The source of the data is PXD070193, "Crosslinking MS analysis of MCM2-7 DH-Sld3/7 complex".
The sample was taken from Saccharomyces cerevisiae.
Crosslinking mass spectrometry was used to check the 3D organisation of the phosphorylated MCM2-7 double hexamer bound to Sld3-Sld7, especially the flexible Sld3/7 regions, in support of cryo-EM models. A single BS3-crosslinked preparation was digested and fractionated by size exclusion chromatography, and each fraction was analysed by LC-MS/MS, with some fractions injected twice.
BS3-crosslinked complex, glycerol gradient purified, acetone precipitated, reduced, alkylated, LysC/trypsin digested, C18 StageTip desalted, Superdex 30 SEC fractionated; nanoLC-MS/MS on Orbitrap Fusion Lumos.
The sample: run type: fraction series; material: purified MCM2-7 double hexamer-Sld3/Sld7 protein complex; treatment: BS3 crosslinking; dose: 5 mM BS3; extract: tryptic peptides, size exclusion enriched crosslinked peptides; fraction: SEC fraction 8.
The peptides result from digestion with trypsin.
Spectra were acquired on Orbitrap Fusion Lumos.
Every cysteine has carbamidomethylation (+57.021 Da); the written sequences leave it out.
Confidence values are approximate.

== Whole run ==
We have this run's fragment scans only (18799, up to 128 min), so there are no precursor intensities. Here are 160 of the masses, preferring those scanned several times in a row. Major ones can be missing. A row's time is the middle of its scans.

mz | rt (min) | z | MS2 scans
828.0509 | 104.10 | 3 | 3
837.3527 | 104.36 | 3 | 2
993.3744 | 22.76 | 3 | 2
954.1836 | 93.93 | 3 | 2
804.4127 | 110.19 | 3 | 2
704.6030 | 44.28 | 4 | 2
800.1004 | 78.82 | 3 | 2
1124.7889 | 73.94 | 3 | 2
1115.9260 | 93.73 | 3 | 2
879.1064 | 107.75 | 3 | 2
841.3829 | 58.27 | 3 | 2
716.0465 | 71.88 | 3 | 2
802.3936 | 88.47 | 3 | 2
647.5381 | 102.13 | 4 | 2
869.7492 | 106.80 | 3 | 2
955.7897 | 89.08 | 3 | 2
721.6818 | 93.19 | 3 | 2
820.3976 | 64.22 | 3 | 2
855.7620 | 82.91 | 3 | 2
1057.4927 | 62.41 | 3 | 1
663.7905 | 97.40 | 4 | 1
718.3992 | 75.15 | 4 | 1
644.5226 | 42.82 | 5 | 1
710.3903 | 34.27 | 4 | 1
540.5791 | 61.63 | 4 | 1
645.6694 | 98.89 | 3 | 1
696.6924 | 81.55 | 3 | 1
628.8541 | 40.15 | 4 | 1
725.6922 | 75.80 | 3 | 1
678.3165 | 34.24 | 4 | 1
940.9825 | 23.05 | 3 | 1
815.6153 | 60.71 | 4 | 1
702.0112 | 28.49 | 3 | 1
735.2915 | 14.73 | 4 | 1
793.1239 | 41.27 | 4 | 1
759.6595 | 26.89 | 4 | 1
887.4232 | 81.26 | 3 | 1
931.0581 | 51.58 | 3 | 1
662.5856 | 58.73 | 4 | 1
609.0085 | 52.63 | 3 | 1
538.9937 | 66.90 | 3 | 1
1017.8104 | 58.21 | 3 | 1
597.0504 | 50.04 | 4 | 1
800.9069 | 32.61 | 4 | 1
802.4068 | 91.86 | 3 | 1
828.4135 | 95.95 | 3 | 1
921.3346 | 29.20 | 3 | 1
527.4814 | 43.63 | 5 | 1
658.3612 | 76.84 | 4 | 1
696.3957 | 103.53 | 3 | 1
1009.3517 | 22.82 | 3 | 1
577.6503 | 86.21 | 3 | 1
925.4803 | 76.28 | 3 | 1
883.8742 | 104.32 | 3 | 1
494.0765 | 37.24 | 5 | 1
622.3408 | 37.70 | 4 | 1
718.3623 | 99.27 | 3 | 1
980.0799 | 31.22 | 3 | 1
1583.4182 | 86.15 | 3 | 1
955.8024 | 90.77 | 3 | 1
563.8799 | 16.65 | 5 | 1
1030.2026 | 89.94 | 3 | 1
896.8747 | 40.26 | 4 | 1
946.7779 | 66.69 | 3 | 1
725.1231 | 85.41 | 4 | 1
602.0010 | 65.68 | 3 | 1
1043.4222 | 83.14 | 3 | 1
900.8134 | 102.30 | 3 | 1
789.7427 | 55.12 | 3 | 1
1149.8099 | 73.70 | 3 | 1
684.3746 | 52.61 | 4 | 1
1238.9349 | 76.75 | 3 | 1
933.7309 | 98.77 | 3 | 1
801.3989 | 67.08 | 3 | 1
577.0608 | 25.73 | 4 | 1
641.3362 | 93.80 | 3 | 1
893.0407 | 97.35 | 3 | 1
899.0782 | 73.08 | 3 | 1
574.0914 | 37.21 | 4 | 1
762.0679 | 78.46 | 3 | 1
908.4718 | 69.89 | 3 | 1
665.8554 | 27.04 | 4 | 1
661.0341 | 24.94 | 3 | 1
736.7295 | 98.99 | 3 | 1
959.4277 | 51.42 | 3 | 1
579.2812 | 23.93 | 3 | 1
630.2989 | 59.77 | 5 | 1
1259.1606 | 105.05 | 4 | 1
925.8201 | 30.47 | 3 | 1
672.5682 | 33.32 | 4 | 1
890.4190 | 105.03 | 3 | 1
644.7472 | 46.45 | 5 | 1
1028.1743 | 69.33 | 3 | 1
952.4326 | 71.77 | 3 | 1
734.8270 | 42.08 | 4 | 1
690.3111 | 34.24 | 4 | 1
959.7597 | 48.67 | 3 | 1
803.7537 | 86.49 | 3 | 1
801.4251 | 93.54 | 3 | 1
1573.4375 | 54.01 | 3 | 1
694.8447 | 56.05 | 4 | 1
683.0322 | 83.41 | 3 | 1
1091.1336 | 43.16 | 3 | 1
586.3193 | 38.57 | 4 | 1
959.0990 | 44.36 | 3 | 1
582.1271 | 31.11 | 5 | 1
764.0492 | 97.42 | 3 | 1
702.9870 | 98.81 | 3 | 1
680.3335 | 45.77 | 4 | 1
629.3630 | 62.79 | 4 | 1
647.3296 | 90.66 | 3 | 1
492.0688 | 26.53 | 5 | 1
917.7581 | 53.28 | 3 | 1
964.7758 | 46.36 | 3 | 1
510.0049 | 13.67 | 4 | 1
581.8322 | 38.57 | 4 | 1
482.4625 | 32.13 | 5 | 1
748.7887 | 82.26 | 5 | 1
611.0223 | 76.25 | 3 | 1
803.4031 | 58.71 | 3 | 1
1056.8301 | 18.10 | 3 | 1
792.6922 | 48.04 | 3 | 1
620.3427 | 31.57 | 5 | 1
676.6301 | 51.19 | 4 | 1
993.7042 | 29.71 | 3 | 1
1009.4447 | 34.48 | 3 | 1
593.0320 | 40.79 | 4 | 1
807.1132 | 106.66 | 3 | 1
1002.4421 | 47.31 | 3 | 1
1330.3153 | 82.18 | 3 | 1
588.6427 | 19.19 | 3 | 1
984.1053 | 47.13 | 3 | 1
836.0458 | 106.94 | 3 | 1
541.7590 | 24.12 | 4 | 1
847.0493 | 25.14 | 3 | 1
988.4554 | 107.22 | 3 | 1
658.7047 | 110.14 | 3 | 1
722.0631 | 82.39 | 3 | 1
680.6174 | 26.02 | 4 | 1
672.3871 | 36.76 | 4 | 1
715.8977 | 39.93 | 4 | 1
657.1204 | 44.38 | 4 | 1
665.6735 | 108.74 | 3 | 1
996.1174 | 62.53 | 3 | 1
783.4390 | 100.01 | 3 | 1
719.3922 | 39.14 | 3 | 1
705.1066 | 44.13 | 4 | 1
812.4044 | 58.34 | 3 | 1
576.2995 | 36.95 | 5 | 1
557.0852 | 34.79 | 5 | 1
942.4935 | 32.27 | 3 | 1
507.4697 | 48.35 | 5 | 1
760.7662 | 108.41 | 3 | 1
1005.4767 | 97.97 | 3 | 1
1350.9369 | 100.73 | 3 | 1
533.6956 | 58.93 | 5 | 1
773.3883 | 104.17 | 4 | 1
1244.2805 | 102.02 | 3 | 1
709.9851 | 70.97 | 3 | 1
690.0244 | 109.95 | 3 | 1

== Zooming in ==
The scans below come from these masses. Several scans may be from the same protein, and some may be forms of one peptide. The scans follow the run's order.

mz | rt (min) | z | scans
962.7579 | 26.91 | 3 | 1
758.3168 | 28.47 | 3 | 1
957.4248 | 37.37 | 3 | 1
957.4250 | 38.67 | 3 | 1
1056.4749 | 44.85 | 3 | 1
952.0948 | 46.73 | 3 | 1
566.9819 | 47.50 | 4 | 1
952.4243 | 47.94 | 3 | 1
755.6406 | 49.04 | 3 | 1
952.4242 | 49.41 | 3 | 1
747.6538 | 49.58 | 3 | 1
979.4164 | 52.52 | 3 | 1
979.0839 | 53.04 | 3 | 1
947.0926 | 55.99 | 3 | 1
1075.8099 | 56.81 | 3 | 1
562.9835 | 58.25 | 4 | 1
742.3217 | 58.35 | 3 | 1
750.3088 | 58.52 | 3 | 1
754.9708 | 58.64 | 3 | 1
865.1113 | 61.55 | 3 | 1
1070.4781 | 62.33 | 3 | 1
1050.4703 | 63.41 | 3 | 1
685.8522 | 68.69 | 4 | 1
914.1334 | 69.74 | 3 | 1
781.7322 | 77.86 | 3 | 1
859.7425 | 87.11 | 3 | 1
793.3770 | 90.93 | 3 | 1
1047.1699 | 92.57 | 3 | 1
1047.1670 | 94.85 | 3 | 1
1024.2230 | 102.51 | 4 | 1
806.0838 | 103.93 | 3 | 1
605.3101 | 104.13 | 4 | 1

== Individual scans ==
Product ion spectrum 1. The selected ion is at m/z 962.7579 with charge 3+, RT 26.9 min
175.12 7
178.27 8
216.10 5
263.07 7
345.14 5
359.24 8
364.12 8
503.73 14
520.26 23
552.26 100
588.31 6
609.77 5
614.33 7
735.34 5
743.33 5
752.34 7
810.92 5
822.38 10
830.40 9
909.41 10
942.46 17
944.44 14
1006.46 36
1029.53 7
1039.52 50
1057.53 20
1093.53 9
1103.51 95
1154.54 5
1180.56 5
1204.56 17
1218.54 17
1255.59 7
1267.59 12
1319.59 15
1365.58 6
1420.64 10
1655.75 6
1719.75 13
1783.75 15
Rank 1: TNEIRSENLMDTTM[Dioxidation]DPPSSM[Oxidation]NDALR
Reliability: good, 90%
Lower-ranked matches: none in contention
From: DNA replication licensing factor MCM7 (MCM7, P38132)
Matched peaks: 175.12 -> y1; 216.10 -> b2; 345.14 -> b3; 359.24 -> y3; 503.73 -> y9²⁺; 520.26 -> b9-H2O²⁺; 552.26 -> y10²⁺; 588.31 -> y5; 609.77 -> y11²⁺; 614.33 -> b5; 735.34 -> y6; 822.38 -> y7; 830.40 -> b7; 909.41 -> y8; 942.46 -> y9-CH4SO; 944.44 -> b8; 1006.46 -> y9; 1029.53 -> a9; 1039.52 -> b9-H2O; 1057.53 -> b9; 1103.51 -> y10; 1154.54 -> y11-CH4SO; 1218.54 -> y11; 1783.75 -> b15

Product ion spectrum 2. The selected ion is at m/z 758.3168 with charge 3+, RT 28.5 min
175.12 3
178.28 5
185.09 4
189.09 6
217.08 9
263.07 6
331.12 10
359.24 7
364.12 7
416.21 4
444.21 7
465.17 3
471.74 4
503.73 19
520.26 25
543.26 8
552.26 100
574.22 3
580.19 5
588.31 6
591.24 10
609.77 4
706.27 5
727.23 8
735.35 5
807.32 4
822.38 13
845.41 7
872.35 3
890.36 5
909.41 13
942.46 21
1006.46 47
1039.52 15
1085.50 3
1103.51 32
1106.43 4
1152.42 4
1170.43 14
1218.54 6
Against scan 1, the neutral mass is about 613.32 Da lighter. The peaks in common include scan 1's y7, y8, y9, y9²⁺, y10, y10²⁺, y11 and y11²⁺. Shifted by that mass: that scan's b7 to 217.08 (b2 here), b8 to 331.12 (b3 here), b9 to 444.21 (b4 here), b15 to 1170.43 (b10 here).
Rank 1: SENLM[Dioxidation]DTTMDPPSSM[Oxidation]NDALR
Reliability: tentative, 60%
Lower-ranked matches: SENLMDTTM[Dioxidation]DPPSSM[Oxidation]NDALR [speculative, 25%]
The peaks do not settle the modification site.
From: DNA replication licensing factor MCM7 (MCM7, P38132)
Matched peaks, taking the likeliest candidate: 175.12 -> y1; 185.09 -> PS internal; 189.09 -> a2; 217.08 -> b2; 331.12 -> b3; 359.24 -> y3; 416.21 -> a4; 444.21 -> b4; 471.74 -> y9-CH4SO²⁺; 503.73 -> y9²⁺; 520.26 -> y10-CH4SO²⁺; 543.26 -> y10-H2O²⁺; 552.26 -> y10²⁺; 588.31 -> y5; 609.77 -> y11²⁺; 735.35 -> y6; 822.38 -> y7; 845.41 -> y8-CH4SO; 909.41 -> y8; 942.46 -> y9-CH4SO; 1006.46 -> y9; 1039.52 -> y10-CH4SO; 1085.50 -> y10-H2O; 1103.51 -> y10; 1152.42 -> b10-H2O; 1170.43 -> b10; 1218.54 -> y11

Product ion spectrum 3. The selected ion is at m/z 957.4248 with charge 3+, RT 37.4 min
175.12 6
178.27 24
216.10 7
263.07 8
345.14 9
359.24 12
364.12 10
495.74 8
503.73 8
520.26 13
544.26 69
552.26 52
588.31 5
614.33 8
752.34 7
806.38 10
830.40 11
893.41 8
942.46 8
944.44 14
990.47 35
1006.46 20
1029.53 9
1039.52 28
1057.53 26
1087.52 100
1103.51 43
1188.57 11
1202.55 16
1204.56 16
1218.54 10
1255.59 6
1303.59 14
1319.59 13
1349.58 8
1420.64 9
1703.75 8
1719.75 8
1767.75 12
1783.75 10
Against scan 1, this peptide measures about 16.00 Da lighter. The peaks in common include that scan's b5, b7, b8, b9, b15, y1, y3 and y5. Moved by the same mass, divided by the ion's charge: that scan's y7 to 806.38, y8 to 893.41, y9 to 990.47, y9²⁺ to 495.74, y10 to 1087.52.
Rank 1: TNEIRSENLM[Oxidation]DTTM[Oxidation]DPPSSMNDALR
Reliability: firm, 98%
Lower-ranked matches: none in contention
From: DNA replication licensing factor MCM7 (MCM7, P38132)
Matched peaks: 175.12 -> y1; 216.10 -> b2; 263.07 -> M[Oxidation]D internal; 345.14 -> b3; 359.24 -> y3; 364.12 -> M[Oxidation]DT internal; 495.74 -> y9²⁺; 520.26 -> b9-H2O²⁺; 544.26 -> y10²⁺; 588.31 -> y5; 614.33 -> b5; 752.34 -> b13-H2O²⁺; 806.38 -> y7; 830.40 -> b7; 893.41 -> y8; 944.44 -> b8; 990.47 -> y9; 1029.53 -> a9; 1039.52 -> b9-H2O; 1057.53 -> b9; 1087.52 -> y10; 1202.55 -> y11; 1204.56 -> b10; 1255.59 -> b11-CH4SO; 1319.59 -> b11; 1349.58 -> y12; 1420.64 -> b12; 1719.75 -> b15-CH4SO; 1783.75 -> b15

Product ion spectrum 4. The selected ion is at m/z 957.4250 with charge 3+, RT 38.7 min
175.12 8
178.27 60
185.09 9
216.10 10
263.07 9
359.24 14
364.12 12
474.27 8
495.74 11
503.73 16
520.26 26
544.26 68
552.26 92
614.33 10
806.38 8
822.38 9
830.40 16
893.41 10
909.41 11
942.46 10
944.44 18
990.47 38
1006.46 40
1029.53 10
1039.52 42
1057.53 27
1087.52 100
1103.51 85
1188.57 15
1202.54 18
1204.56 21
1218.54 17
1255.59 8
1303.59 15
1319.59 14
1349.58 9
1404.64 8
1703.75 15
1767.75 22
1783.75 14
Same precursor as scan 3. A modification may sit on another residue here, which would move the fragments between the two sites. The peaks in common include that scan's b2, b5, b7, b8, b9, y1 and y3.
Rank 1: TNEIRSENLMDTTM[Oxidation]DPPSSM[Oxidation]NDALR
Reliability: tentative, 50%
Lower-ranked matches: TNEIRSENLM[Oxidation]DTTMDPPSSM[Oxidation]NDALR [speculative, 30%]; TNEIRSENLM[Oxidation]DTTM[Oxidation]DPPSSMNDALR [speculative, 15%]
The peaks do not settle the modification site.
From: DNA replication licensing factor MCM7 (MCM7, P38132)
Matched peaks, taking the likeliest candidate: 175.12 -> y1; 185.09 -> PS internal; 216.10 -> b2; 263.07 -> M[Oxidation]D internal; 359.24 -> y3; 364.12 -> TM[Oxidation]D internal; 474.27 -> y4; 503.73 -> y9²⁺; 520.26 -> b9-H2O²⁺; 552.26 -> y10²⁺; 614.33 -> b5; 822.38 -> y7; 830.40 -> b7; 909.41 -> y8; 942.46 -> y9-CH4SO; 944.44 -> b8; 1006.46 -> y9; 1029.53 -> a9; 1039.52 -> b9-H2O; 1057.53 -> b9; 1103.51 -> y10; 1188.57 -> b10; 1218.54 -> y11; 1303.59 -> b11; 1404.64 -> b12; 1703.75 -> b15-CH4SO; 1767.75 -> b15

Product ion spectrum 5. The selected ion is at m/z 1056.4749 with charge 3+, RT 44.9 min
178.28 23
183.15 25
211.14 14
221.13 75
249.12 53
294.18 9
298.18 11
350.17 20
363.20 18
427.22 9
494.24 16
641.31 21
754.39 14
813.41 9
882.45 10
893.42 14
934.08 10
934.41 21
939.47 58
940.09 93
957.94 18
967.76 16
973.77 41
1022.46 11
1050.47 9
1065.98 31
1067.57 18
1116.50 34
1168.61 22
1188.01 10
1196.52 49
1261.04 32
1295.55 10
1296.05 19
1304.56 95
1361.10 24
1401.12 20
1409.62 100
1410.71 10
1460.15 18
Rank 1: TFTPLSECTSEECSQNQTKGQLFMSTR
Reliability: firm, 99%
Lower-ranked matches: none in contention
From: DNA replication licensing factor MCM7 (MCM7, P38132)
Matched peaks: 183.15 -> PL-CO internal; 211.14 -> PL internal; 221.13 -> a2; 249.12 -> b2; 298.18 -> PLS internal; 350.17 -> b3; 363.20 -> y3; 427.22 -> PLSE internal; 494.24 -> y4; 641.31 -> y5; 754.39 -> y6; 813.41 -> y14²⁺; 882.45 -> y7; 893.42 -> y15²⁺; 939.47 -> y8; 940.09 -> y24³⁺; 957.94 -> y16²⁺; 973.77 -> y25³⁺; 1022.46 -> y17²⁺; 1050.47 -> precursor-H2O³⁺; 1065.98 -> y18²⁺; 1067.57 -> y9; 1116.50 -> y19²⁺; 1168.61 -> y10; 1188.01 -> y20-NH3²⁺; 1196.52 -> y20²⁺; 1261.04 -> y21²⁺; 1295.55 -> y22-H2O²⁺; 1296.05 -> y22-NH3²⁺; 1304.56 -> y22²⁺; 1361.10 -> y23²⁺; 1401.12 -> y24-NH3²⁺; 1409.62 -> y24²⁺; 1410.71 -> y12; 1460.15 -> y25²⁺

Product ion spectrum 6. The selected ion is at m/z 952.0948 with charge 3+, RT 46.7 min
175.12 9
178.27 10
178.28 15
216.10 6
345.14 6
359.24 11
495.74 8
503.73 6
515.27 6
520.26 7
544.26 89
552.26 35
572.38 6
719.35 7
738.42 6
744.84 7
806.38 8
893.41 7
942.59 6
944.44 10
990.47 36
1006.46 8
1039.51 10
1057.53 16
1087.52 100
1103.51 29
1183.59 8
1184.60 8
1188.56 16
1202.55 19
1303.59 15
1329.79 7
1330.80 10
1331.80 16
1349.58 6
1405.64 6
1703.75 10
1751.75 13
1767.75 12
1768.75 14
Against scan 3, the neutral mass is about 15.99 Da lighter. The peaks in common include that scan's y7, y8, y9, y9²⁺, y10, y10²⁺, y11 and y12. Shifted by that mass: scan 3's b10 to 1188.56, b11 to 1303.59, b15 to 1767.75.
Rank 1: TNEIRSENLMDTTM[Oxidation]DPPSSMNDALR
Reliability: firm, 99%
Lower-ranked matches: none in contention
From: DNA replication licensing factor MCM7 (MCM7, P38132)
Matched peaks: 175.12 -> y1; 216.10 -> b2; 345.14 -> b3; 359.24 -> y3; 495.74 -> y9²⁺; 520.26 -> b9-H2O²⁺; 544.26 -> y10²⁺; 719.35 -> y6; 806.38 -> y7; 893.41 -> y8; 944.44 -> b8; 990.47 -> y9; 1039.51 -> b9-H2O; 1057.53 -> b9; 1087.52 -> y10; 1188.56 -> b10; 1202.55 -> y11; 1303.59 -> b11; 1349.58 -> y12; 1703.75 -> b15-CH4SO; 1767.75 -> b15; 1768.75 -> b15+i

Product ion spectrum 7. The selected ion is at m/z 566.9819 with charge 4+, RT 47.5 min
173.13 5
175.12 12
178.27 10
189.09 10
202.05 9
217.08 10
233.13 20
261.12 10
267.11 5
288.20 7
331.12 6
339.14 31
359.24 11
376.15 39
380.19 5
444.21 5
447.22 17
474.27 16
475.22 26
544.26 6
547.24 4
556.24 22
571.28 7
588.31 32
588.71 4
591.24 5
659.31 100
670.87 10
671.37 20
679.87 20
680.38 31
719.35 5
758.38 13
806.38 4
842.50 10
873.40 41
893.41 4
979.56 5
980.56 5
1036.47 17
Relative to scan 6, this peptide measures about 589.36 Da lighter. The peaks in common include scan 6's y1, y3, y6, y7, y8 and y10²⁺.
Rank 1: SENLM[Oxidation]DTTMDPPSSMNDALR plus an aluminium ion in place of three protons (+23.958 Da), site not determined
Reliability: fair, 75%
Lower-ranked matches: SENLMDTTM[Oxidation]DPPSSMNDALR, carrying an aluminium ion in place of three protons (+23.958 Da) at an undetermined site [speculative, 10%]
The peaks do not settle the modification site.
From: DNA replication licensing factor MCM7 (MCM7, P38132)
Matched peaks, taking the likeliest candidate: 175.12 -> y1; 189.09 -> a2; 217.08 -> b2; 288.20 -> y2; 331.12 -> b3; 359.24 -> y3; 376.15 -> LM[Oxidation]D internal; 444.21 -> b4; 474.27 -> y4; 544.26 -> y10²⁺; 571.28 -> y5-NH3; 588.31 -> y5; 591.24 -> b5; 719.35 -> y6; 806.38 -> y7; 893.41 -> y8

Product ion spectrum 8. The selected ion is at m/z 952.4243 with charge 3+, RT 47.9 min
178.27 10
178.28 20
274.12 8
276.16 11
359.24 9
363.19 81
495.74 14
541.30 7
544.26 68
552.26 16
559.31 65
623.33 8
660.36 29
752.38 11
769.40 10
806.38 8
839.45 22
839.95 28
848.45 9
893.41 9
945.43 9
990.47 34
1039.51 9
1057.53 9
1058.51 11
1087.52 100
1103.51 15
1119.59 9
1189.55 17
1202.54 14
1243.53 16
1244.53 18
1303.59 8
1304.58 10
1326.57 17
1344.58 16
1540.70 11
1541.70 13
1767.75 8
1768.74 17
Rank 1: TN[Deamidated]EIRSENLMDTTM[Oxidation]DPPSSMNDALR
Reliability: tentative, 45%
Lower-ranked matches: TNEIRSEN[Deamidated]LMDTTM[Oxidation]DPPSSMNDALR [tentative, 40%]
The peaks do not settle the modification site.
From: DNA replication licensing factor MCM7 (MCM7, P38132)
Matched peaks, taking the likeliest candidate: 359.24 -> y3; 495.74 -> y9²⁺; 544.26 -> y10²⁺; 806.38 -> y7; 893.41 -> y8; 945.43 -> b8; 990.47 -> y9; 1058.51 -> b9; 1087.52 -> y10; 1189.55 -> b10; 1202.54 -> y11; 1304.58 -> b11; 1768.74 -> b15

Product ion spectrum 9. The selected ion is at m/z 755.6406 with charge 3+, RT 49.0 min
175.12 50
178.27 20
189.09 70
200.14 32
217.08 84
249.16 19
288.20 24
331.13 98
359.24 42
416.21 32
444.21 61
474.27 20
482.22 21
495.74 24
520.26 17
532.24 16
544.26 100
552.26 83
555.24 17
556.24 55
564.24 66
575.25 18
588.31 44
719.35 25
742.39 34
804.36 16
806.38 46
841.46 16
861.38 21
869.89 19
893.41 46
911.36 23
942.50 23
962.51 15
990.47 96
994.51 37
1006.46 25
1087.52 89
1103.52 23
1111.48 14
Against scan 6, this peptide measures about 589.36 Da lighter. Shared peaks include that scan's y3, y6, y7, y8, y9, y9²⁺, y10 and y10²⁺.
Rank 1: SENLMDTTM[Oxidation]DPPSSMNDALR + an aluminium ion in place of three protons (+23.958 Da) (site open)
Reliability: fair, 75%
Lower-ranked matches: SENLM[Oxidation]DTTMDPPSSMNDALR plus an aluminium ion in place of three protons (+23.958 Da), site not determined [speculative, 10%]
The peaks do not settle the modification site.
From: DNA replication licensing factor MCM7 (MCM7, P38132)
Matched peaks, taking the likeliest candidate: 175.12 -> y1; 189.09 -> a2; 217.08 -> b2; 288.20 -> y2; 331.13 -> b3; 359.24 -> y3; 416.21 -> a4; 444.21 -> b4; 474.27 -> y4; 495.74 -> y9²⁺; 544.26 -> y10²⁺; 575.25 -> b5; 588.31 -> y5; 719.35 -> y6; 806.38 -> y7; 893.41 -> y8; 911.36 -> y16²⁺; 990.47 -> y9; 1087.52 -> y10

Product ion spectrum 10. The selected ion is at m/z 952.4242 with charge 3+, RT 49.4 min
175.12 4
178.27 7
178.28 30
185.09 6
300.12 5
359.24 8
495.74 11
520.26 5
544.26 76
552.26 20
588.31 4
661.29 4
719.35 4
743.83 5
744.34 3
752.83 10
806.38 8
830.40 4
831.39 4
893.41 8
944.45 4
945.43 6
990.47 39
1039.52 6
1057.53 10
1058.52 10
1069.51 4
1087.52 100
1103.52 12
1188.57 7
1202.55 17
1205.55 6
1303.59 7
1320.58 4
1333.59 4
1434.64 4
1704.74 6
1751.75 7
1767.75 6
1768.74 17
Relative to scan 6, this peptide measures about 0.99 Da heavier. Shared peaks include scan 6's y6, y7, y8, y9, y9²⁺, y10, y10²⁺ and y11. Moved by the same mass: that scan's b8 to 945.43, b9 to 1058.52, b15 to 1768.74.
Rank 1: TNEIRSEN[Deamidated]LM[Oxidation]DTTMDPPSSMNDALR
Reliability: tentative, 50%
Lower-ranked matches: TN[Deamidated]EIRSENLM[Oxidation]DTTMDPPSSMNDALR [tentative, 40%]
The peaks do not settle the modification site.
From: DNA replication licensing factor MCM7 (MCM7, P38132)
Matched peaks, taking the likeliest candidate: 175.12 -> y1; 185.09 -> PS internal; 359.24 -> y3; 495.74 -> y9²⁺; 544.26 -> y10²⁺; 588.31 -> y5; 719.35 -> y6; 752.83 -> b13-H2O²⁺; 806.38 -> y7; 830.40 -> b7; 893.41 -> y8; 945.43 -> b8; 990.47 -> y9; 1058.52 -> b9; 1069.51 -> y10-H2O; 1087.52 -> y10; 1202.55 -> y11; 1205.55 -> b10; 1320.58 -> b11; 1333.59 -> y12; 1434.64 -> y13; 1704.74 -> b15-CH4SO; 1768.74 -> b15

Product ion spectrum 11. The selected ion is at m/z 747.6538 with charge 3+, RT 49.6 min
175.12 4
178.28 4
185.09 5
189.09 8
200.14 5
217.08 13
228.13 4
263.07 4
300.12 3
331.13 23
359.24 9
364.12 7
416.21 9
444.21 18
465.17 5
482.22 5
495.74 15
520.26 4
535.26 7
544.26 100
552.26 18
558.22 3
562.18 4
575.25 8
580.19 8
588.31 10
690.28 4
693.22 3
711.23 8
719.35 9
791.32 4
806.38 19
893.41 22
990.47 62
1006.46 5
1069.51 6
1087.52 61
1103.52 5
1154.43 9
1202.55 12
Compared with scan 6, this peptide measures about 613.32 Da lighter. Recurring here: scan 6's y6, y7, y8, y9, y9²⁺, y10, y10²⁺ and y11. Moved by the same mass: scan 6's b8 to 331.13 (b3 here), b9 to 444.21 (b4 here), b10 to 575.25 (b5 here), b11 to 690.28 (b6 here), b15 to 1154.43 (b10 here).
Rank 1: SENLMDTTM[Oxidation]DPPSSMNDALR
Reliability: firm, 99%
Lower-ranked matches: none in contention
From: DNA replication licensing factor MCM7 (MCM7, P38132)
Matched peaks: 175.12 -> y1; 185.09 -> PS internal; 189.09 -> a2; 200.14 -> NL-CO internal; 217.08 -> b2; 228.13 -> NL internal; 263.07 -> M[Oxidation]D internal; 331.13 -> b3; 359.24 -> y3; 364.12 -> TM[Oxidation]D internal; 416.21 -> a4; 444.21 -> b4; 465.17 -> DTTM[Oxidation] internal; 495.74 -> y9²⁺; 535.26 -> y10-H2O²⁺; 544.26 -> y10²⁺; 558.22 -> b5-NH3; 575.25 -> b5; 588.31 -> y5; 690.28 -> b6; 719.35 -> y6; 791.32 -> b7; 806.38 -> y7; 893.41 -> y8; 990.47 -> y9; 1069.51 -> y10-H2O; 1087.52 -> y10; 1154.43 -> b10; 1202.55 -> y11

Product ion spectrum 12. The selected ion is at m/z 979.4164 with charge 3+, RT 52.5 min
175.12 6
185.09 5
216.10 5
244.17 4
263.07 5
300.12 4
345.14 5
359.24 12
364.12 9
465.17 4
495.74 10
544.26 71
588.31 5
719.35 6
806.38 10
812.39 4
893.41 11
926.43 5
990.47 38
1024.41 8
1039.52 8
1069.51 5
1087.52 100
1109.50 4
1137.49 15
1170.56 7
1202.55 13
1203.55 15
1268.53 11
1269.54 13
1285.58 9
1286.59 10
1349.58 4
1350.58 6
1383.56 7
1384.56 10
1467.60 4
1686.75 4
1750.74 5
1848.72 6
Rank 1: TNEIRS[Phospho]ENLMDTTM[Oxidation]DPPSSMNDALR isolated at M+2
Reliability: firm, 98%
Lower-ranked matches: none in contention
From: DNA replication licensing factor MCM7 (MCM7, P38132)
Matched peaks: 175.12 -> y1; 185.09 -> PS internal; 216.10 -> b2; 263.07 -> M[Oxidation]D internal; 345.14 -> b3; 359.24 -> y3; 364.12 -> TM[Oxidation]D internal; 465.17 -> DTTM[Oxidation] internal; 495.74 -> y9²⁺; 544.26 -> y10²⁺; 588.31 -> y5; 719.35 -> y6; 806.38 -> y7; 812.39 -> b7-H3PO4; 893.41 -> y8; 926.43 -> b8-H3PO4; 990.47 -> y9; 1024.41 -> b8; 1039.52 -> b9-H3PO4; 1069.51 -> y10-H2O; 1087.52 -> y10; 1109.50 -> a9; 1137.49 -> b9; 1170.56 -> b10-H3PO4; 1202.55 -> y11; 1203.55 -> y11+i; 1268.53 -> b10; 1269.54 -> b10+i; 1285.58 -> b11-H3PO4; 1286.59 -> b11-H3PO4+i; 1349.58 -> y12; 1350.58 -> y12+i; 1383.56 -> b11; 1384.56 -> b11+i

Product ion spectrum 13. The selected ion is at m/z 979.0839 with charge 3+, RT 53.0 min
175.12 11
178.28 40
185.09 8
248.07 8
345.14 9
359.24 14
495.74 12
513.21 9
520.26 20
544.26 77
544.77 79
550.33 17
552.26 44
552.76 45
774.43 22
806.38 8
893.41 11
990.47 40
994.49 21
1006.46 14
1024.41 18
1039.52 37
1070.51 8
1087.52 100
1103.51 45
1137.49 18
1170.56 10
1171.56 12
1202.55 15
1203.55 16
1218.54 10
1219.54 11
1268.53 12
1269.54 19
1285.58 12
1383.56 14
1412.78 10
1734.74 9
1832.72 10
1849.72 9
Rank 1: TNEIRS[Phospho]ENLMDTTM[Oxidation]DPPSSMNDALR isolated at M+1
Reliability: firm, 98%
Lower-ranked matches: none in contention
From: DNA replication licensing factor MCM7 (MCM7, P38132)
Matched peaks: 175.12 -> y1; 185.09 -> PS internal; 345.14 -> b3; 359.24 -> y3; 495.74 -> y9²⁺; 520.26 -> b9-H3PO4²⁺; 544.26 -> y10²⁺; 544.77 -> y10²⁺+i; 806.38 -> y7; 893.41 -> y8; 990.47 -> y9; 1024.41 -> b8; 1039.52 -> b9-H3PO4; 1087.52 -> y10; 1137.49 -> b9; 1170.56 -> b10-H3PO4; 1171.56 -> b10-H3PO4+i; 1202.55 -> y11; 1203.55 -> y11+i; 1268.53 -> b10; 1269.54 -> b10+i; 1285.58 -> b11-H3PO4; 1383.56 -> b11

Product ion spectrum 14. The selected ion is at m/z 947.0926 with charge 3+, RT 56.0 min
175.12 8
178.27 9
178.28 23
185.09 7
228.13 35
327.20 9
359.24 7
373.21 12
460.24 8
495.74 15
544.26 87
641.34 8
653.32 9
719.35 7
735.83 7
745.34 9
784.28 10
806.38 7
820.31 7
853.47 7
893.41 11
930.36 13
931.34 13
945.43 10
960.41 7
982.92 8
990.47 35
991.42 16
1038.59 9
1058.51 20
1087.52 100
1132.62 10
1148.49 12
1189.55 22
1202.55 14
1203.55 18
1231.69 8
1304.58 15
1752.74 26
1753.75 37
Against scan 6, the neutral mass is about 15.01 Da lighter. Shared peaks include scan 6's y6, y7, y8, y9, y9²⁺, y10, y10²⁺ and y11. Shifted by that mass: that scan's b15 to 1752.74.
Rank 1: TN[Deamidated]EIRSENLMDTTMDPPSSMNDALR
Reliability: tentative, 50%
Lower-ranked matches: TNEIRSEN[Deamidated]LMDTTMDPPSSMNDALR [tentative, 45%]
The peaks do not settle the modification site.
From: DNA replication licensing factor MCM7 (MCM7, P38132)
Matched peaks, taking the likeliest candidate: 175.12 -> y1; 185.09 -> PS internal; 228.13 -> NL internal; 359.24 -> y3; 495.74 -> y9²⁺; 544.26 -> y10²⁺; 719.35 -> y6; 806.38 -> y7; 893.41 -> y8; 945.43 -> b8; 990.47 -> y9; 1058.51 -> b9; 1087.52 -> y10; 1189.55 -> b10; 1202.55 -> y11; 1203.55 -> y11+i; 1304.58 -> b11; 1752.74 -> b15; 1753.75 -> b15+i

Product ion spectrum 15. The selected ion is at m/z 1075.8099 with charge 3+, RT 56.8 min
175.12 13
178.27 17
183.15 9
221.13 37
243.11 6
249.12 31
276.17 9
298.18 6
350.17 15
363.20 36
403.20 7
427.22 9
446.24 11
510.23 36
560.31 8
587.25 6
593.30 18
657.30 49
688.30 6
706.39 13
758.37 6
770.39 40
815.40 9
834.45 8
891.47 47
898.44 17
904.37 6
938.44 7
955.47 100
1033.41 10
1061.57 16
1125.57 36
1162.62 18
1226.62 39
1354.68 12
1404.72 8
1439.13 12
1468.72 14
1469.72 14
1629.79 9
Compared with scan 5, this peptide measures about 58.01 Da heavier. Recurring here: that scan's b2, b3 and y3. Moved by the same mass: that scan's y9 to 1125.57, y10 to 1226.62, y12 to 1468.72.
Rank 1: TFTPLSECTSEECSQNQTK[Acetyl]GQLFM[Oxidation]STR
Reliability: good, 90%
Lower-ranked matches: none in contention
From: DNA replication licensing factor MCM7 (MCM7, P38132)
Matched peaks: 175.12 -> y1; 221.13 -> a2; 243.11 -> QN internal; 249.12 -> b2; 276.17 -> y2; 298.18 -> PLS internal; 350.17 -> b3; 363.20 -> y3; 427.22 -> PLSE internal; 446.24 -> y4-CH4SO; 510.23 -> y4; 560.31 -> b5; 587.25 -> PLSEC internal; 593.30 -> y5-CH4SO; 657.30 -> y5; 688.30 -> PLSECT internal; 706.39 -> y6-CH4SO; 758.37 -> b7-H2O; 770.39 -> y6; 834.45 -> y7-CH4SO; 891.47 -> y8-CH4SO; 898.44 -> y7; 938.44 -> y8-NH3; 955.47 -> y8; 1061.57 -> y9-CH4SO; 1125.57 -> y9; 1162.62 -> y10-CH4SO; 1226.62 -> y10; 1354.68 -> y11; 1404.72 -> y12-CH4SO; 1468.72 -> y12; 1469.72 -> y12+i

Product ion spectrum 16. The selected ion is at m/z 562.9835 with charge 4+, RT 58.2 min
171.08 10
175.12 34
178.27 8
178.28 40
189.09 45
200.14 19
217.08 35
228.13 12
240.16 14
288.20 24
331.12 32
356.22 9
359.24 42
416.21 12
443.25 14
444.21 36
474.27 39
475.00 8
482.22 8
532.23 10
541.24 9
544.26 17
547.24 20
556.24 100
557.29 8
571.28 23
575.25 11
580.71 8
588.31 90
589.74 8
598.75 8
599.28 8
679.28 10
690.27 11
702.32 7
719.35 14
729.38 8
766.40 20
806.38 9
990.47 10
Relative to scan 11, this peptide measures about 7.97 Da heavier. Shared peaks include scan 11's b6, y1, y3, y5, y6, y7, y9 and y10²⁺.
Rank 1: SENLMDTTMDPPSSMNDALR plus an aluminium ion in place of three protons (+23.958 Da), site not determined
Reliability: good, 90%
Lower-ranked matches: none in contention
From: DNA replication licensing factor MCM7 (MCM7, P38132)
Matched peaks: 175.12 -> y1; 189.09 -> a2; 200.14 -> NL-CO internal; 217.08 -> b2; 228.13 -> NL internal; 288.20 -> y2; 331.12 -> b3; 359.24 -> y3; 416.21 -> a4; 444.21 -> b4; 474.27 -> y4; 544.26 -> y10²⁺; 571.28 -> y5-NH3; 575.25 -> b5; 588.31 -> y5; 679.28 -> y12²⁺; 690.27 -> b6; 702.32 -> y6-NH3; 719.35 -> y6; 806.38 -> y7; 990.47 -> y9

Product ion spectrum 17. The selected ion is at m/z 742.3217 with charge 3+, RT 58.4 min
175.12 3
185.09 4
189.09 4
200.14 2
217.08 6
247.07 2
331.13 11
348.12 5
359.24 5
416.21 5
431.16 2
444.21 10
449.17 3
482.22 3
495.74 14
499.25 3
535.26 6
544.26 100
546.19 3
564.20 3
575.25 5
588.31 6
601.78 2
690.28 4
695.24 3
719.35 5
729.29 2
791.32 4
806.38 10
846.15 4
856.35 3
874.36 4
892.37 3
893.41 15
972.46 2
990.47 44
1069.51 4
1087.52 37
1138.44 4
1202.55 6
Relative to scan 11, this peptide measures about 16.00 Da lighter. The peaks in common include that scan's y6, y7, y8, y9, y9²⁺, y10, y10²⁺ and y11. Shifted by that mass: scan 11's b10 to 1138.44.
Rank 1: SENLMDTTMDPPSSMNDALR
Reliability: firm, 99%
Lower-ranked matches: none in contention
From: DNA replication licensing factor MCM7 (MCM7, P38132)
Matched peaks: 175.12 -> y1; 185.09 -> PS internal; 189.09 -> a2; 217.08 -> b2; 247.07 -> MD internal; 331.13 -> b3; 348.12 -> MDT internal; 359.24 -> y3; 416.21 -> a4; 444.21 -> b4; 449.17 -> MDTT internal; 495.74 -> y9²⁺; 535.26 -> y10-H2O²⁺; 544.26 -> y10²⁺; 575.25 -> b5; 588.31 -> y5; 601.78 -> y11²⁺; 690.28 -> b6; 719.35 -> y6; 791.32 -> b7; 806.38 -> y7; 874.36 -> b8-H2O; 892.37 -> b8; 893.41 -> y8; 972.46 -> y9-H2O; 990.47 -> y9; 1069.51 -> y10-H2O; 1087.52 -> y10; 1138.44 -> b10; 1202.55 -> y11

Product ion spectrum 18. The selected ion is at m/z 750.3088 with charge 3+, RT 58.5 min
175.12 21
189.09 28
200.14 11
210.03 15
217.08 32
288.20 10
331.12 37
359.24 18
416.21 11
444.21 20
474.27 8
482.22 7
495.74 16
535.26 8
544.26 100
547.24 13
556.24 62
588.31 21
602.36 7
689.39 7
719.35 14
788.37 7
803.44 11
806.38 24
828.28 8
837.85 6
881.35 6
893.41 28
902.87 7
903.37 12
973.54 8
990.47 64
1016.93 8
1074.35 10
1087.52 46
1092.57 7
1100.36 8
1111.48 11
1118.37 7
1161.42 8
Same neutral mass as scan 16, at another charge and at about the same time. Recurring here: that scan's y2, y3, y4, y5, y6, y7, y9 and y10²⁺.
Rank 1: SENLMDTTMDPPSSMNDALR with an aluminium ion in place of three protons (+23.958 Da) (unlocalised)
Reliability: good, 90%
Lower-ranked matches: none in contention
From: DNA replication licensing factor MCM7 (MCM7, P38132)
Matched peaks: 175.12 -> y1; 189.09 -> a2; 217.08 -> b2; 288.20 -> y2; 331.12 -> b3; 359.24 -> y3; 416.21 -> a4; 444.21 -> b4; 474.27 -> y4; 495.74 -> y9²⁺; 535.26 -> y10-H2O²⁺; 544.26 -> y10²⁺; 588.31 -> y5; 719.35 -> y6; 788.37 -> y7-H2O; 806.38 -> y7; 893.41 -> y8; 903.37 -> y16²⁺; 990.47 -> y9; 1087.52 -> y10

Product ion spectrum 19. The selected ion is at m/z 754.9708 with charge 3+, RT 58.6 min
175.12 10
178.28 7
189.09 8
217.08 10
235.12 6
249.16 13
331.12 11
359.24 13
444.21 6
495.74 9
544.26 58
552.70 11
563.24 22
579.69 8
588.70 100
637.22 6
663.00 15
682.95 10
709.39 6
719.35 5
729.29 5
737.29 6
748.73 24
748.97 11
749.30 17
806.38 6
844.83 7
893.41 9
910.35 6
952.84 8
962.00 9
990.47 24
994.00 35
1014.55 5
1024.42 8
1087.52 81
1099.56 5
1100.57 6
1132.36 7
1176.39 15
Compared with scan 17, this peptide measures about 37.95 Da heavier. Shared peaks include that scan's y3, y6, y7, y8, y9, y9²⁺, y10 and y10²⁺. Moved by the same mass: scan 17's b10 to 1176.39.
Rank 1: SENLMDTTMDPPSSMNDALR with a calcium ion in place of two protons (+37.947 Da); the site is not settled
Reliability: good, 90%
Lower-ranked matches: none in contention
From: DNA replication licensing factor MCM7 (MCM7, P38132)
Matched peaks: 175.12 -> y1; 189.09 -> a2; 217.08 -> b2; 331.12 -> b3; 359.24 -> y3; 444.21 -> b4; 495.74 -> y9²⁺; 544.26 -> y10²⁺; 682.95 -> y18³⁺; 719.35 -> y6; 748.97 -> precursor-H2O³⁺; 749.30 -> precursor-NH3³⁺; 806.38 -> y7; 844.83 -> y15²⁺; 893.41 -> y8; 910.35 -> y16²⁺; 990.47 -> y9; 1087.52 -> y10; 1176.39 -> b10

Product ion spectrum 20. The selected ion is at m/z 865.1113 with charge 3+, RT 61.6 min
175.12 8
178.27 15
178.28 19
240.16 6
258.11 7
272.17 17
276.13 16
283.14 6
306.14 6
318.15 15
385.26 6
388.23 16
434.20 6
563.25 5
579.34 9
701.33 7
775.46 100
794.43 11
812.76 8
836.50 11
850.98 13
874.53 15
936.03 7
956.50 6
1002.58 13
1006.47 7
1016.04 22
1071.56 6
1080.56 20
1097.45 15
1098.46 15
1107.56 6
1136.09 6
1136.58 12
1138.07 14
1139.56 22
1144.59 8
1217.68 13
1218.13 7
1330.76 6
Rank 1: SAFQECK[Acetyl]IQELSQQVPVGHIPR
Reliability: firm, 99%
Lower-ranked matches: none in contention
From: DNA replication licensing factor MCM7 (MCM7, P38132)
Matched peaks: 175.12 -> y1; 258.11 -> QE internal; 272.17 -> y2; 276.13 -> FQ internal; 306.14 -> b3; 385.26 -> y3; 388.23 -> y7²⁺; 434.20 -> b4; 563.25 -> b5; 579.34 -> y5; 775.46 -> y7; 794.43 -> y14²⁺; 850.98 -> y15²⁺; 874.53 -> y8; 936.03 -> y16²⁺; 1002.58 -> y9; 1006.47 -> b8; 1016.04 -> y17²⁺; 1071.56 -> y18-H2O²⁺; 1080.56 -> y18²⁺; 1136.09 -> y19-NH3²⁺; 1136.58 -> y19-NH3²⁺+i; 1144.59 -> y19²⁺; 1217.68 -> y11; 1218.13 -> y20²⁺; 1330.76 -> y12

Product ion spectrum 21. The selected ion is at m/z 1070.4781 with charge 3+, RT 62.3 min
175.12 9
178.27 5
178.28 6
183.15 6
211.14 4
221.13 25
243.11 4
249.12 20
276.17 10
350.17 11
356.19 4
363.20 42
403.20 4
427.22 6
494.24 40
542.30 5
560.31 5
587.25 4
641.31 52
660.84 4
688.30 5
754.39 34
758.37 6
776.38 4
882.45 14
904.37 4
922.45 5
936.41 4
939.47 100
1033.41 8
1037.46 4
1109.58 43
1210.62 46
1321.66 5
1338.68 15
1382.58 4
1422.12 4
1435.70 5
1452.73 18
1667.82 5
Compared with scan 15, this peptide measures about 16.00 Da lighter. Shared peaks include scan 15's b2, b3, b5, y1, y2 and y3. Shifted by that mass: that scan's y4 to 494.24, y5 to 641.31, y6 to 754.39, y7 to 882.45, y8 to 939.47.
Rank 1: TFTPLSECTSEECSQNQTK[Acetyl]GQLFMSTR
Reliability: good, 90%
Lower-ranked matches: none in contention
From: DNA replication licensing factor MCM7 (MCM7, P38132)
Matched peaks: 175.12 -> y1; 183.15 -> PL-CO internal; 211.14 -> PL internal; 221.13 -> a2; 243.11 -> QN internal; 249.12 -> b2; 276.17 -> y2; 350.17 -> b3; 356.19 -> K[Acetyl]GQ internal; 363.20 -> y3; 427.22 -> PLSE internal; 494.24 -> y4; 542.30 -> b5-H2O; 560.31 -> b5; 587.25 -> PLSEC internal; 641.31 -> y5; 660.84 -> y11-H2O²⁺; 688.30 -> PLSECT internal; 754.39 -> y6; 758.37 -> b7-H2O; 776.38 -> b7; 882.45 -> y7; 922.45 -> y8-NH3; 936.41 -> b8; 939.47 -> y8; 1037.46 -> b9; 1109.58 -> y9; 1210.62 -> y10; 1321.66 -> y11-NH3; 1338.68 -> y11; 1382.58 -> b12; 1422.12 -> y24-NH3²⁺; 1435.70 -> y12-NH3; 1452.73 -> y12; 1667.82 -> y14

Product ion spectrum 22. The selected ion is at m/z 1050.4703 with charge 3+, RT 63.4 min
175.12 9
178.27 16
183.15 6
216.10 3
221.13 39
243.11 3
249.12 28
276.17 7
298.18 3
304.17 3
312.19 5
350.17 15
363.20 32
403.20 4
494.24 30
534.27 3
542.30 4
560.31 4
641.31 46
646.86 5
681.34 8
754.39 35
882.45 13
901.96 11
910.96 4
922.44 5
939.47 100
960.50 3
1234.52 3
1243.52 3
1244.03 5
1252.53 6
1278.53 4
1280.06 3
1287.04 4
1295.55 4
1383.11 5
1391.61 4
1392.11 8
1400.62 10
Rank 1: no confident match

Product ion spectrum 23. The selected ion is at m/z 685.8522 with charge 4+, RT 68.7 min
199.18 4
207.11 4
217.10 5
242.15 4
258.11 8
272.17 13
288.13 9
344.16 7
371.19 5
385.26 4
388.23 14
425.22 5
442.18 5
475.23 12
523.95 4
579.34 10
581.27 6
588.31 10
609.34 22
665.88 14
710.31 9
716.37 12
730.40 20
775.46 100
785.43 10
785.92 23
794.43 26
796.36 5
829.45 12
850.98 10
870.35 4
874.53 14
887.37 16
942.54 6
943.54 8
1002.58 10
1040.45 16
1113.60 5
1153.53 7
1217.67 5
Against scan 20, this peptide measures about 147.07 Da heavier. Recurring here: scan 20's y5, y7, y7²⁺, y8, y9, y11, y14²⁺ and y15²⁺. Shifted by that mass: scan 20's b4 to 581.27 (b5 here), b5 to 710.31 (b6 here), b8 to 1153.53 (b9 here).
Rank 1: FSAFQECK[Acetyl]IQELSQQVPVGHIPR
Reliability: good, 90%
Lower-ranked matches: none in contention
From: DNA replication licensing factor MCM7 (MCM7, P38132)
Matched peaks: 207.11 -> a2; 217.10 -> b2-H2O; 242.15 -> IQ internal; 258.11 -> QE internal; 272.17 -> y2; 288.13 -> b3-H2O; 344.16 -> SQQ internal; 371.19 -> IQE internal; 385.26 -> y3; 388.23 -> y7²⁺; 579.34 -> y5; 581.27 -> b5; 609.34 -> y11²⁺; 665.88 -> y12²⁺; 710.31 -> b6; 730.40 -> y13²⁺; 775.46 -> y7; 785.43 -> y14-H2O²⁺; 785.92 -> y14-NH3²⁺; 794.43 -> y14²⁺; 850.98 -> y15²⁺; 870.35 -> b7; 874.53 -> y8; 1002.58 -> y9; 1040.45 -> b8; 1153.53 -> b9; 1217.67 -> y11

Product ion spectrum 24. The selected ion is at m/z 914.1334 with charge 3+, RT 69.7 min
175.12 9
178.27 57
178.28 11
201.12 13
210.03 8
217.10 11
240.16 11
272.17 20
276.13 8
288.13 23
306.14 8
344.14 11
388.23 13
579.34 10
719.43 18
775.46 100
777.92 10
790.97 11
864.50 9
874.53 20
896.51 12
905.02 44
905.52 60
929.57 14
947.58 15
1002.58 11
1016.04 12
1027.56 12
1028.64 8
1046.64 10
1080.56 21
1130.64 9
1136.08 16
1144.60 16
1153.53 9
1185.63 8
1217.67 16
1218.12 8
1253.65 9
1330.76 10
The same neutral mass as scan 23, at another charge. The peaks in common include that scan's b9, y2, y5, y7, y7²⁺, y8, y9 and y11.
Rank 1: FSAFQECK[Acetyl]IQELSQQVPVGHIPR
Reliability: good, 85%
Lower-ranked matches: none in contention
From: DNA replication licensing factor MCM7 (MCM7, P38132)
Matched peaks: 175.12 -> y1; 201.12 -> LS internal; 217.10 -> b2-H2O; 272.17 -> y2; 276.13 -> FQ internal; 288.13 -> b3-H2O; 306.14 -> b3; 388.23 -> y7²⁺; 579.34 -> y5; 775.46 -> y7; 874.53 -> y8; 1002.58 -> y9; 1016.04 -> y17²⁺; 1080.56 -> y18²⁺; 1130.64 -> y10; 1136.08 -> y19-NH3²⁺; 1144.60 -> y19²⁺; 1153.53 -> b9; 1217.67 -> y11; 1218.12 -> y20²⁺; 1253.65 -> y21²⁺; 1330.76 -> y12

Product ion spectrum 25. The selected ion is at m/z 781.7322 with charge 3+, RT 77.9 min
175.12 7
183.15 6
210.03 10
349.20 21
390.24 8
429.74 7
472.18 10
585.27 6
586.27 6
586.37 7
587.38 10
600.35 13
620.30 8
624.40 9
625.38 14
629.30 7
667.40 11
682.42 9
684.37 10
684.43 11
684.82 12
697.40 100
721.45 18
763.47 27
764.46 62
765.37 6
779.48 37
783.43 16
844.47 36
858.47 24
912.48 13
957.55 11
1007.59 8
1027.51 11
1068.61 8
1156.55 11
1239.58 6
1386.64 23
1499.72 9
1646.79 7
Rank 1: DALREVVEDETELFPPNLTR
Reliability: firm, 99%
Lower-ranked matches: none in contention
From: DNA replication licensing factor MCM7 (MCM7, P38132)
Matched peaks: 175.12 -> y1; 349.20 -> y6²⁺; 600.35 -> y5; 620.30 -> b11-H2O²⁺; 629.30 -> b11²⁺; 684.37 -> b6; 684.82 -> b12-H2O²⁺; 697.40 -> y6; 783.43 -> b7; 844.47 -> y7; 912.48 -> b8; 957.55 -> y8; 1027.51 -> b9; 1156.55 -> b10; 1239.58 -> b11-H2O; 1386.64 -> b12; 1499.72 -> b13; 1646.79 -> b14

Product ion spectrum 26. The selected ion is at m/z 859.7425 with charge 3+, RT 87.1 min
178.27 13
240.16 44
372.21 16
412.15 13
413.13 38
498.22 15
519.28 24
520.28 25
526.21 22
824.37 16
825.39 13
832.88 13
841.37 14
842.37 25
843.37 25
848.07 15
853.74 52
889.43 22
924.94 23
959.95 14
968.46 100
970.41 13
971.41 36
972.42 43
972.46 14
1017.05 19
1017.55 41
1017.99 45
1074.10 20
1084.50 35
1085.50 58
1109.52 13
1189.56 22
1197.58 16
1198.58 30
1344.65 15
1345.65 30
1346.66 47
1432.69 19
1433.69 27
Rank 1: QADDLVSAIQQNANHFTELFCR
Reliability: good, 90%
Lower-ranked matches: none in contention
From: DNA replication licensing factor MCM7 (MCM7, P38132)
Matched peaks: 412.15 -> b4-H2O; 413.13 -> b4-NH3; 526.21 -> b5-NH3; 824.37 -> y13-NH3²⁺; 825.39 -> y6; 832.88 -> y13²⁺; 853.74 -> precursor-H2O³⁺; 889.43 -> y14²⁺; 924.94 -> y15²⁺; 959.95 -> y16-NH3²⁺; 968.46 -> y16²⁺; 972.46 -> y7; 1017.99 -> y17²⁺; 1109.52 -> y8; 1189.56 -> y20²⁺

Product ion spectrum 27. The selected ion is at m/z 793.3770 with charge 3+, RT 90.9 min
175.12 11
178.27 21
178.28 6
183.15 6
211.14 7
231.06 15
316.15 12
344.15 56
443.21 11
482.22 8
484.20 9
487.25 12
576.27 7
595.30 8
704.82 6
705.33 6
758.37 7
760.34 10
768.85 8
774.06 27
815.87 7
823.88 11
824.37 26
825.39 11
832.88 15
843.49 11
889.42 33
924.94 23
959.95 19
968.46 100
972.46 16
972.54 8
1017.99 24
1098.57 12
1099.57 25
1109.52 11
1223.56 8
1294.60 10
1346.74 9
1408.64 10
Relative to scan 26, this peptide measures about 199.10 Da lighter. Recurring here: scan 26's y6, y7, y8, y13²⁺, y14²⁺, y15²⁺, y16²⁺ and y17²⁺.
Rank 1: DDLVSAIQQNANHFTELFCR
Reliability: firm, 99%
Lower-ranked matches: none in contention
From: DNA replication licensing factor MCM7 (MCM7, P38132)
Matched peaks: 175.12 -> y1; 231.06 -> b2; 316.15 -> a3; 344.15 -> b3; 443.21 -> b4; 482.22 -> y3; 595.30 -> y4; 704.82 -> y11²⁺; 705.33 -> y11²⁺+i; 760.34 -> y12-NH3²⁺; 768.85 -> y12²⁺; 823.88 -> y13-H2O²⁺; 824.37 -> y13-NH3²⁺; 825.39 -> y6; 832.88 -> y13²⁺; 889.42 -> y14²⁺; 924.94 -> y15²⁺; 959.95 -> y16-NH3²⁺; 968.46 -> y16²⁺; 972.46 -> y7; 1017.99 -> y17²⁺; 1109.52 -> y8; 1223.56 -> y9; 1294.60 -> y10; 1408.64 -> y11

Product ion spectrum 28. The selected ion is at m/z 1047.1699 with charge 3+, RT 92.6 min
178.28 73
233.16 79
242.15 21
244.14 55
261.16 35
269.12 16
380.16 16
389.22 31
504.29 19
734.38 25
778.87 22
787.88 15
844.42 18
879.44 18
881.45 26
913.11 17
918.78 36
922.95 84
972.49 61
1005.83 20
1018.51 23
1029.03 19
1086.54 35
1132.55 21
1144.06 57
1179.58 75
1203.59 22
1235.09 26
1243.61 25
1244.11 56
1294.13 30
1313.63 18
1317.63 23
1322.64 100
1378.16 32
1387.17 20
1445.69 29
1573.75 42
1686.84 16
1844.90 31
Rank 1: unknown

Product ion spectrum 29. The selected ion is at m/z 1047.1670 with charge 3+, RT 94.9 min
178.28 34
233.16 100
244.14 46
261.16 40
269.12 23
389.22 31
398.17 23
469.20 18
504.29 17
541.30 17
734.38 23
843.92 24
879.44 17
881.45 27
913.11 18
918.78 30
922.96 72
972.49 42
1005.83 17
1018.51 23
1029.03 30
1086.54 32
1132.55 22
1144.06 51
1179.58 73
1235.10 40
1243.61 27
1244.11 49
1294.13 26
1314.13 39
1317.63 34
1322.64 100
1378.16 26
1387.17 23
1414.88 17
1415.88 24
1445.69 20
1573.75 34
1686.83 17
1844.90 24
Rank 1: no reliable match

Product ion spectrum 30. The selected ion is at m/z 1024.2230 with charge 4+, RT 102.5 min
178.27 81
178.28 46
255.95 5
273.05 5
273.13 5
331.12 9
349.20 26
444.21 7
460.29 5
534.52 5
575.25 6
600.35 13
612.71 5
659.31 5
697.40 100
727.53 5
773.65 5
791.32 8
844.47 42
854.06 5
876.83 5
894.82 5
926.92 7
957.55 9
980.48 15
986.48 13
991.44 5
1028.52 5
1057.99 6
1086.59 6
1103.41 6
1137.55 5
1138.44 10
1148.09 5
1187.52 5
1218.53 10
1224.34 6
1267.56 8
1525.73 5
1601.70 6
Compared with scan 25, the neutral mass is about 1750.69 Da heavier. Recurring here: that scan's y5, y6, y6²⁺, y7 and y8.
Rank 1: SENLMDTTMDPPSSMNDALREVVEDETELFPPNLTR
Reliability: good, 90%
Lower-ranked matches: none in contention
From: DNA replication licensing factor MCM7 (MCM7, P38132)
Matched peaks: 331.12 -> b3; 349.20 -> y6²⁺; 444.21 -> b4; 575.25 -> b5; 600.35 -> y5; 697.40 -> y6; 791.32 -> b7; 844.47 -> y7; 957.55 -> y8; 1086.59 -> y9; 1138.44 -> b10; 1267.56 -> b23²⁺

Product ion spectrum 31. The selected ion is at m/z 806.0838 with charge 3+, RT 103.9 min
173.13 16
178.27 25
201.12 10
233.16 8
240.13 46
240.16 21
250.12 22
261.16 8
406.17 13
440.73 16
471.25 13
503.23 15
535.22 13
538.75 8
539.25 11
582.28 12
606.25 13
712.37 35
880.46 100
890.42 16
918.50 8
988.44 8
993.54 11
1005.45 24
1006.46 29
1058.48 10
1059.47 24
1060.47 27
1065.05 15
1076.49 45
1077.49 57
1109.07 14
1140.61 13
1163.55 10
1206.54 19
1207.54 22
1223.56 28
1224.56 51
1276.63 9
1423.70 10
Rank 1: SLSPGDIVDVTGIFLPAPYTGFK, carrying a sodium ion in place of a proton (+21.982 Da) at an undetermined site
Reliability: tentative, 40%
Lower-ranked matches: none in contention
From: DNA replication licensing factor MCM7 (MCM7, P38132), if the peptide is right
Matched peaks: 173.13 -> a2; 201.12 -> b2; 440.73 -> y8²⁺; 539.25 -> b6-H2O; 712.37 -> y6; 880.46 -> y8; 993.54 -> y9; 1065.05 -> y20²⁺; 1140.61 -> y10; 1163.55 -> b12; 1276.63 -> b13; 1423.70 -> b14

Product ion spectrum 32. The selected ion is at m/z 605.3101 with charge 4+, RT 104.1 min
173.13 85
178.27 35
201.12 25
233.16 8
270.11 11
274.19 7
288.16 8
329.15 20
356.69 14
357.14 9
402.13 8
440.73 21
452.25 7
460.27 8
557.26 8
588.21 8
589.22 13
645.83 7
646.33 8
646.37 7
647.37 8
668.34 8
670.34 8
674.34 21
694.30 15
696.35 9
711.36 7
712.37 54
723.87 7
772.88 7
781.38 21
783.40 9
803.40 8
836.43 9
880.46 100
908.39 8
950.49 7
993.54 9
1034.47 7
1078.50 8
Rank 1: SLSPGDIVDVTGIFLPAPYTGFK plus an aluminium ion in place of three protons (+23.958 Da), site not determined
Reliability: tentative, 40%
Lower-ranked matches: none in contention
From: DNA replication licensing factor MCM7 (MCM7, P38132), if the peptide is right
Matched peaks: 173.13 -> a2; 201.12 -> b2; 270.11 -> PGD internal; 288.16 -> b3; 356.69 -> y6²⁺; 357.14 -> SPGD internal; 440.73 -> y8²⁺; 452.25 -> y4; 557.26 -> b6; 670.34 -> b7; 712.37 -> y6; 783.40 -> y7; 880.46 -> y8; 908.39 -> b9; 993.54 -> y9

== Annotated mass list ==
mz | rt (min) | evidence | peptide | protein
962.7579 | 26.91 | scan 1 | TNEIRSENLMDTTM[Dioxidation]DPPSSM[Oxidation]NDALR | MCM7
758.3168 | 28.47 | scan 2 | SENLM[Dioxidation]DTTMDPPSSM[Oxidation]NDALR (site uncertain) | MCM7
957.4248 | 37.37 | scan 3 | TNEIRSENLM[Oxidation]DTTM[Oxidation]DPPSSMNDALR | MCM7
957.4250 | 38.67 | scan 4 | TNEIRSENLMDTTM[Oxidation]DPPSSM[Oxidation]NDALR (site uncertain) | MCM7
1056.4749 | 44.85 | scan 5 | TFTPLSECTSEECSQNQTKGQLFMSTR | MCM7
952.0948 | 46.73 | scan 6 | TNEIRSENLMDTTM[Oxidation]DPPSSMNDALR | MCM7
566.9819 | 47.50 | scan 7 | SENLM[Oxidation]DTTMDPPSSMNDALR with an aluminium ion in place of three protons (+23.958 Da); the site is not settled (site uncertain) | MCM7
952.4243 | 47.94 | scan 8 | TN[Deamidated]EIRSENLMDTTM[Oxidation]DPPSSMNDALR (site uncertain) | MCM7
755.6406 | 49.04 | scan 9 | SENLMDTTM[Oxidation]DPPSSMNDALR + an aluminium ion in place of three protons (+23.958 Da) (site open) (site uncertain) | MCM7
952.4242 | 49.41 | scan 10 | TNEIRSEN[Deamidated]LM[Oxidation]DTTMDPPSSMNDALR (site uncertain) | MCM7
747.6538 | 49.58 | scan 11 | SENLMDTTM[Oxidation]DPPSSMNDALR | MCM7
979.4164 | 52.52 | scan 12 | TNEIRS[Phospho]ENLMDTTM[Oxidation]DPPSSMNDALR isolated at M+2 | MCM7
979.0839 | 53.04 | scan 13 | TNEIRS[Phospho]ENLMDTTM[Oxidation]DPPSSMNDALR isolated at M+1 | MCM7
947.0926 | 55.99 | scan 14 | TN[Deamidated]EIRSENLMDTTMDPPSSMNDALR (site uncertain) | MCM7
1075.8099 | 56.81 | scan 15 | TFTPLSECTSEECSQNQTK[Acetyl]GQLFM[Oxidation]STR | MCM7
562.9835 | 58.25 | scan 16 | SENLMDTTMDPPSSMNDALR + an aluminium ion in place of three protons (+23.958 Da) (site open) | MCM7
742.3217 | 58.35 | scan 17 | SENLMDTTMDPPSSMNDALR | MCM7
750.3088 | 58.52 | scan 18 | SENLMDTTMDPPSSMNDALR and an aluminium ion in place of three protons (+23.958 Da), position not fixed by the fragments | MCM7
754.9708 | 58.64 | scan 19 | SENLMDTTMDPPSSMNDALR and a calcium ion in place of two protons (+37.947 Da), position not fixed by the fragments | MCM7
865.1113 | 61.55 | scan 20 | SAFQECK[Acetyl]IQELSQQVPVGHIPR | MCM7
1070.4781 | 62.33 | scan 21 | TFTPLSECTSEECSQNQTK[Acetyl]GQLFMSTR | MCM7
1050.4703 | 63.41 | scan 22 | not assigned | -
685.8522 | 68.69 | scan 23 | FSAFQECK[Acetyl]IQELSQQVPVGHIPR | MCM7
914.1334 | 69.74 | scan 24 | FSAFQECK[Acetyl]IQELSQQVPVGHIPR | MCM7
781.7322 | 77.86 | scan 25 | DALREVVEDETELFPPNLTR | MCM7
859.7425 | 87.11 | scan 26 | QADDLVSAIQQNANHFTELFCR | MCM7
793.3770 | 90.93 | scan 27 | DDLVSAIQQNANHFTELFCR | MCM7
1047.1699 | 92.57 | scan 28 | not assigned | -
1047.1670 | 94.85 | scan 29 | not assigned | -
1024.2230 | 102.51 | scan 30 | SENLMDTTMDPPSSMNDALREVVEDETELFPPNLTR | MCM7
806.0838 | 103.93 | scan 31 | SLSPGDIVDVTGIFLPAPYTGFK with a sodium ion in place of a proton (+21.982 Da); the site is not settled (only a guess) | MCM7, if the peptide is right
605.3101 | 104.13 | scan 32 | SLSPGDIVDVTGIFLPAPYTGFK + an aluminium ion in place of three protons (+23.958 Da) (site open) (only a guess) | MCM7, if the peptide is right

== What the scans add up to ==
- Scans 1, 2, 3, 4, 5, 6, 7, 8, 9, 10, 11, 12, 13, 14, 15, 16, 17, 18, 19, 20, 21, 23, 24, 25, 26, 27 and 30: 9 peptides of DNA replication licensing factor MCM7 (MCM7, P38132). These scans cover residues 98-119, 158-198, 277-303 and 307-329 of its 845 residues. Scans 31 and 32 may belong here too.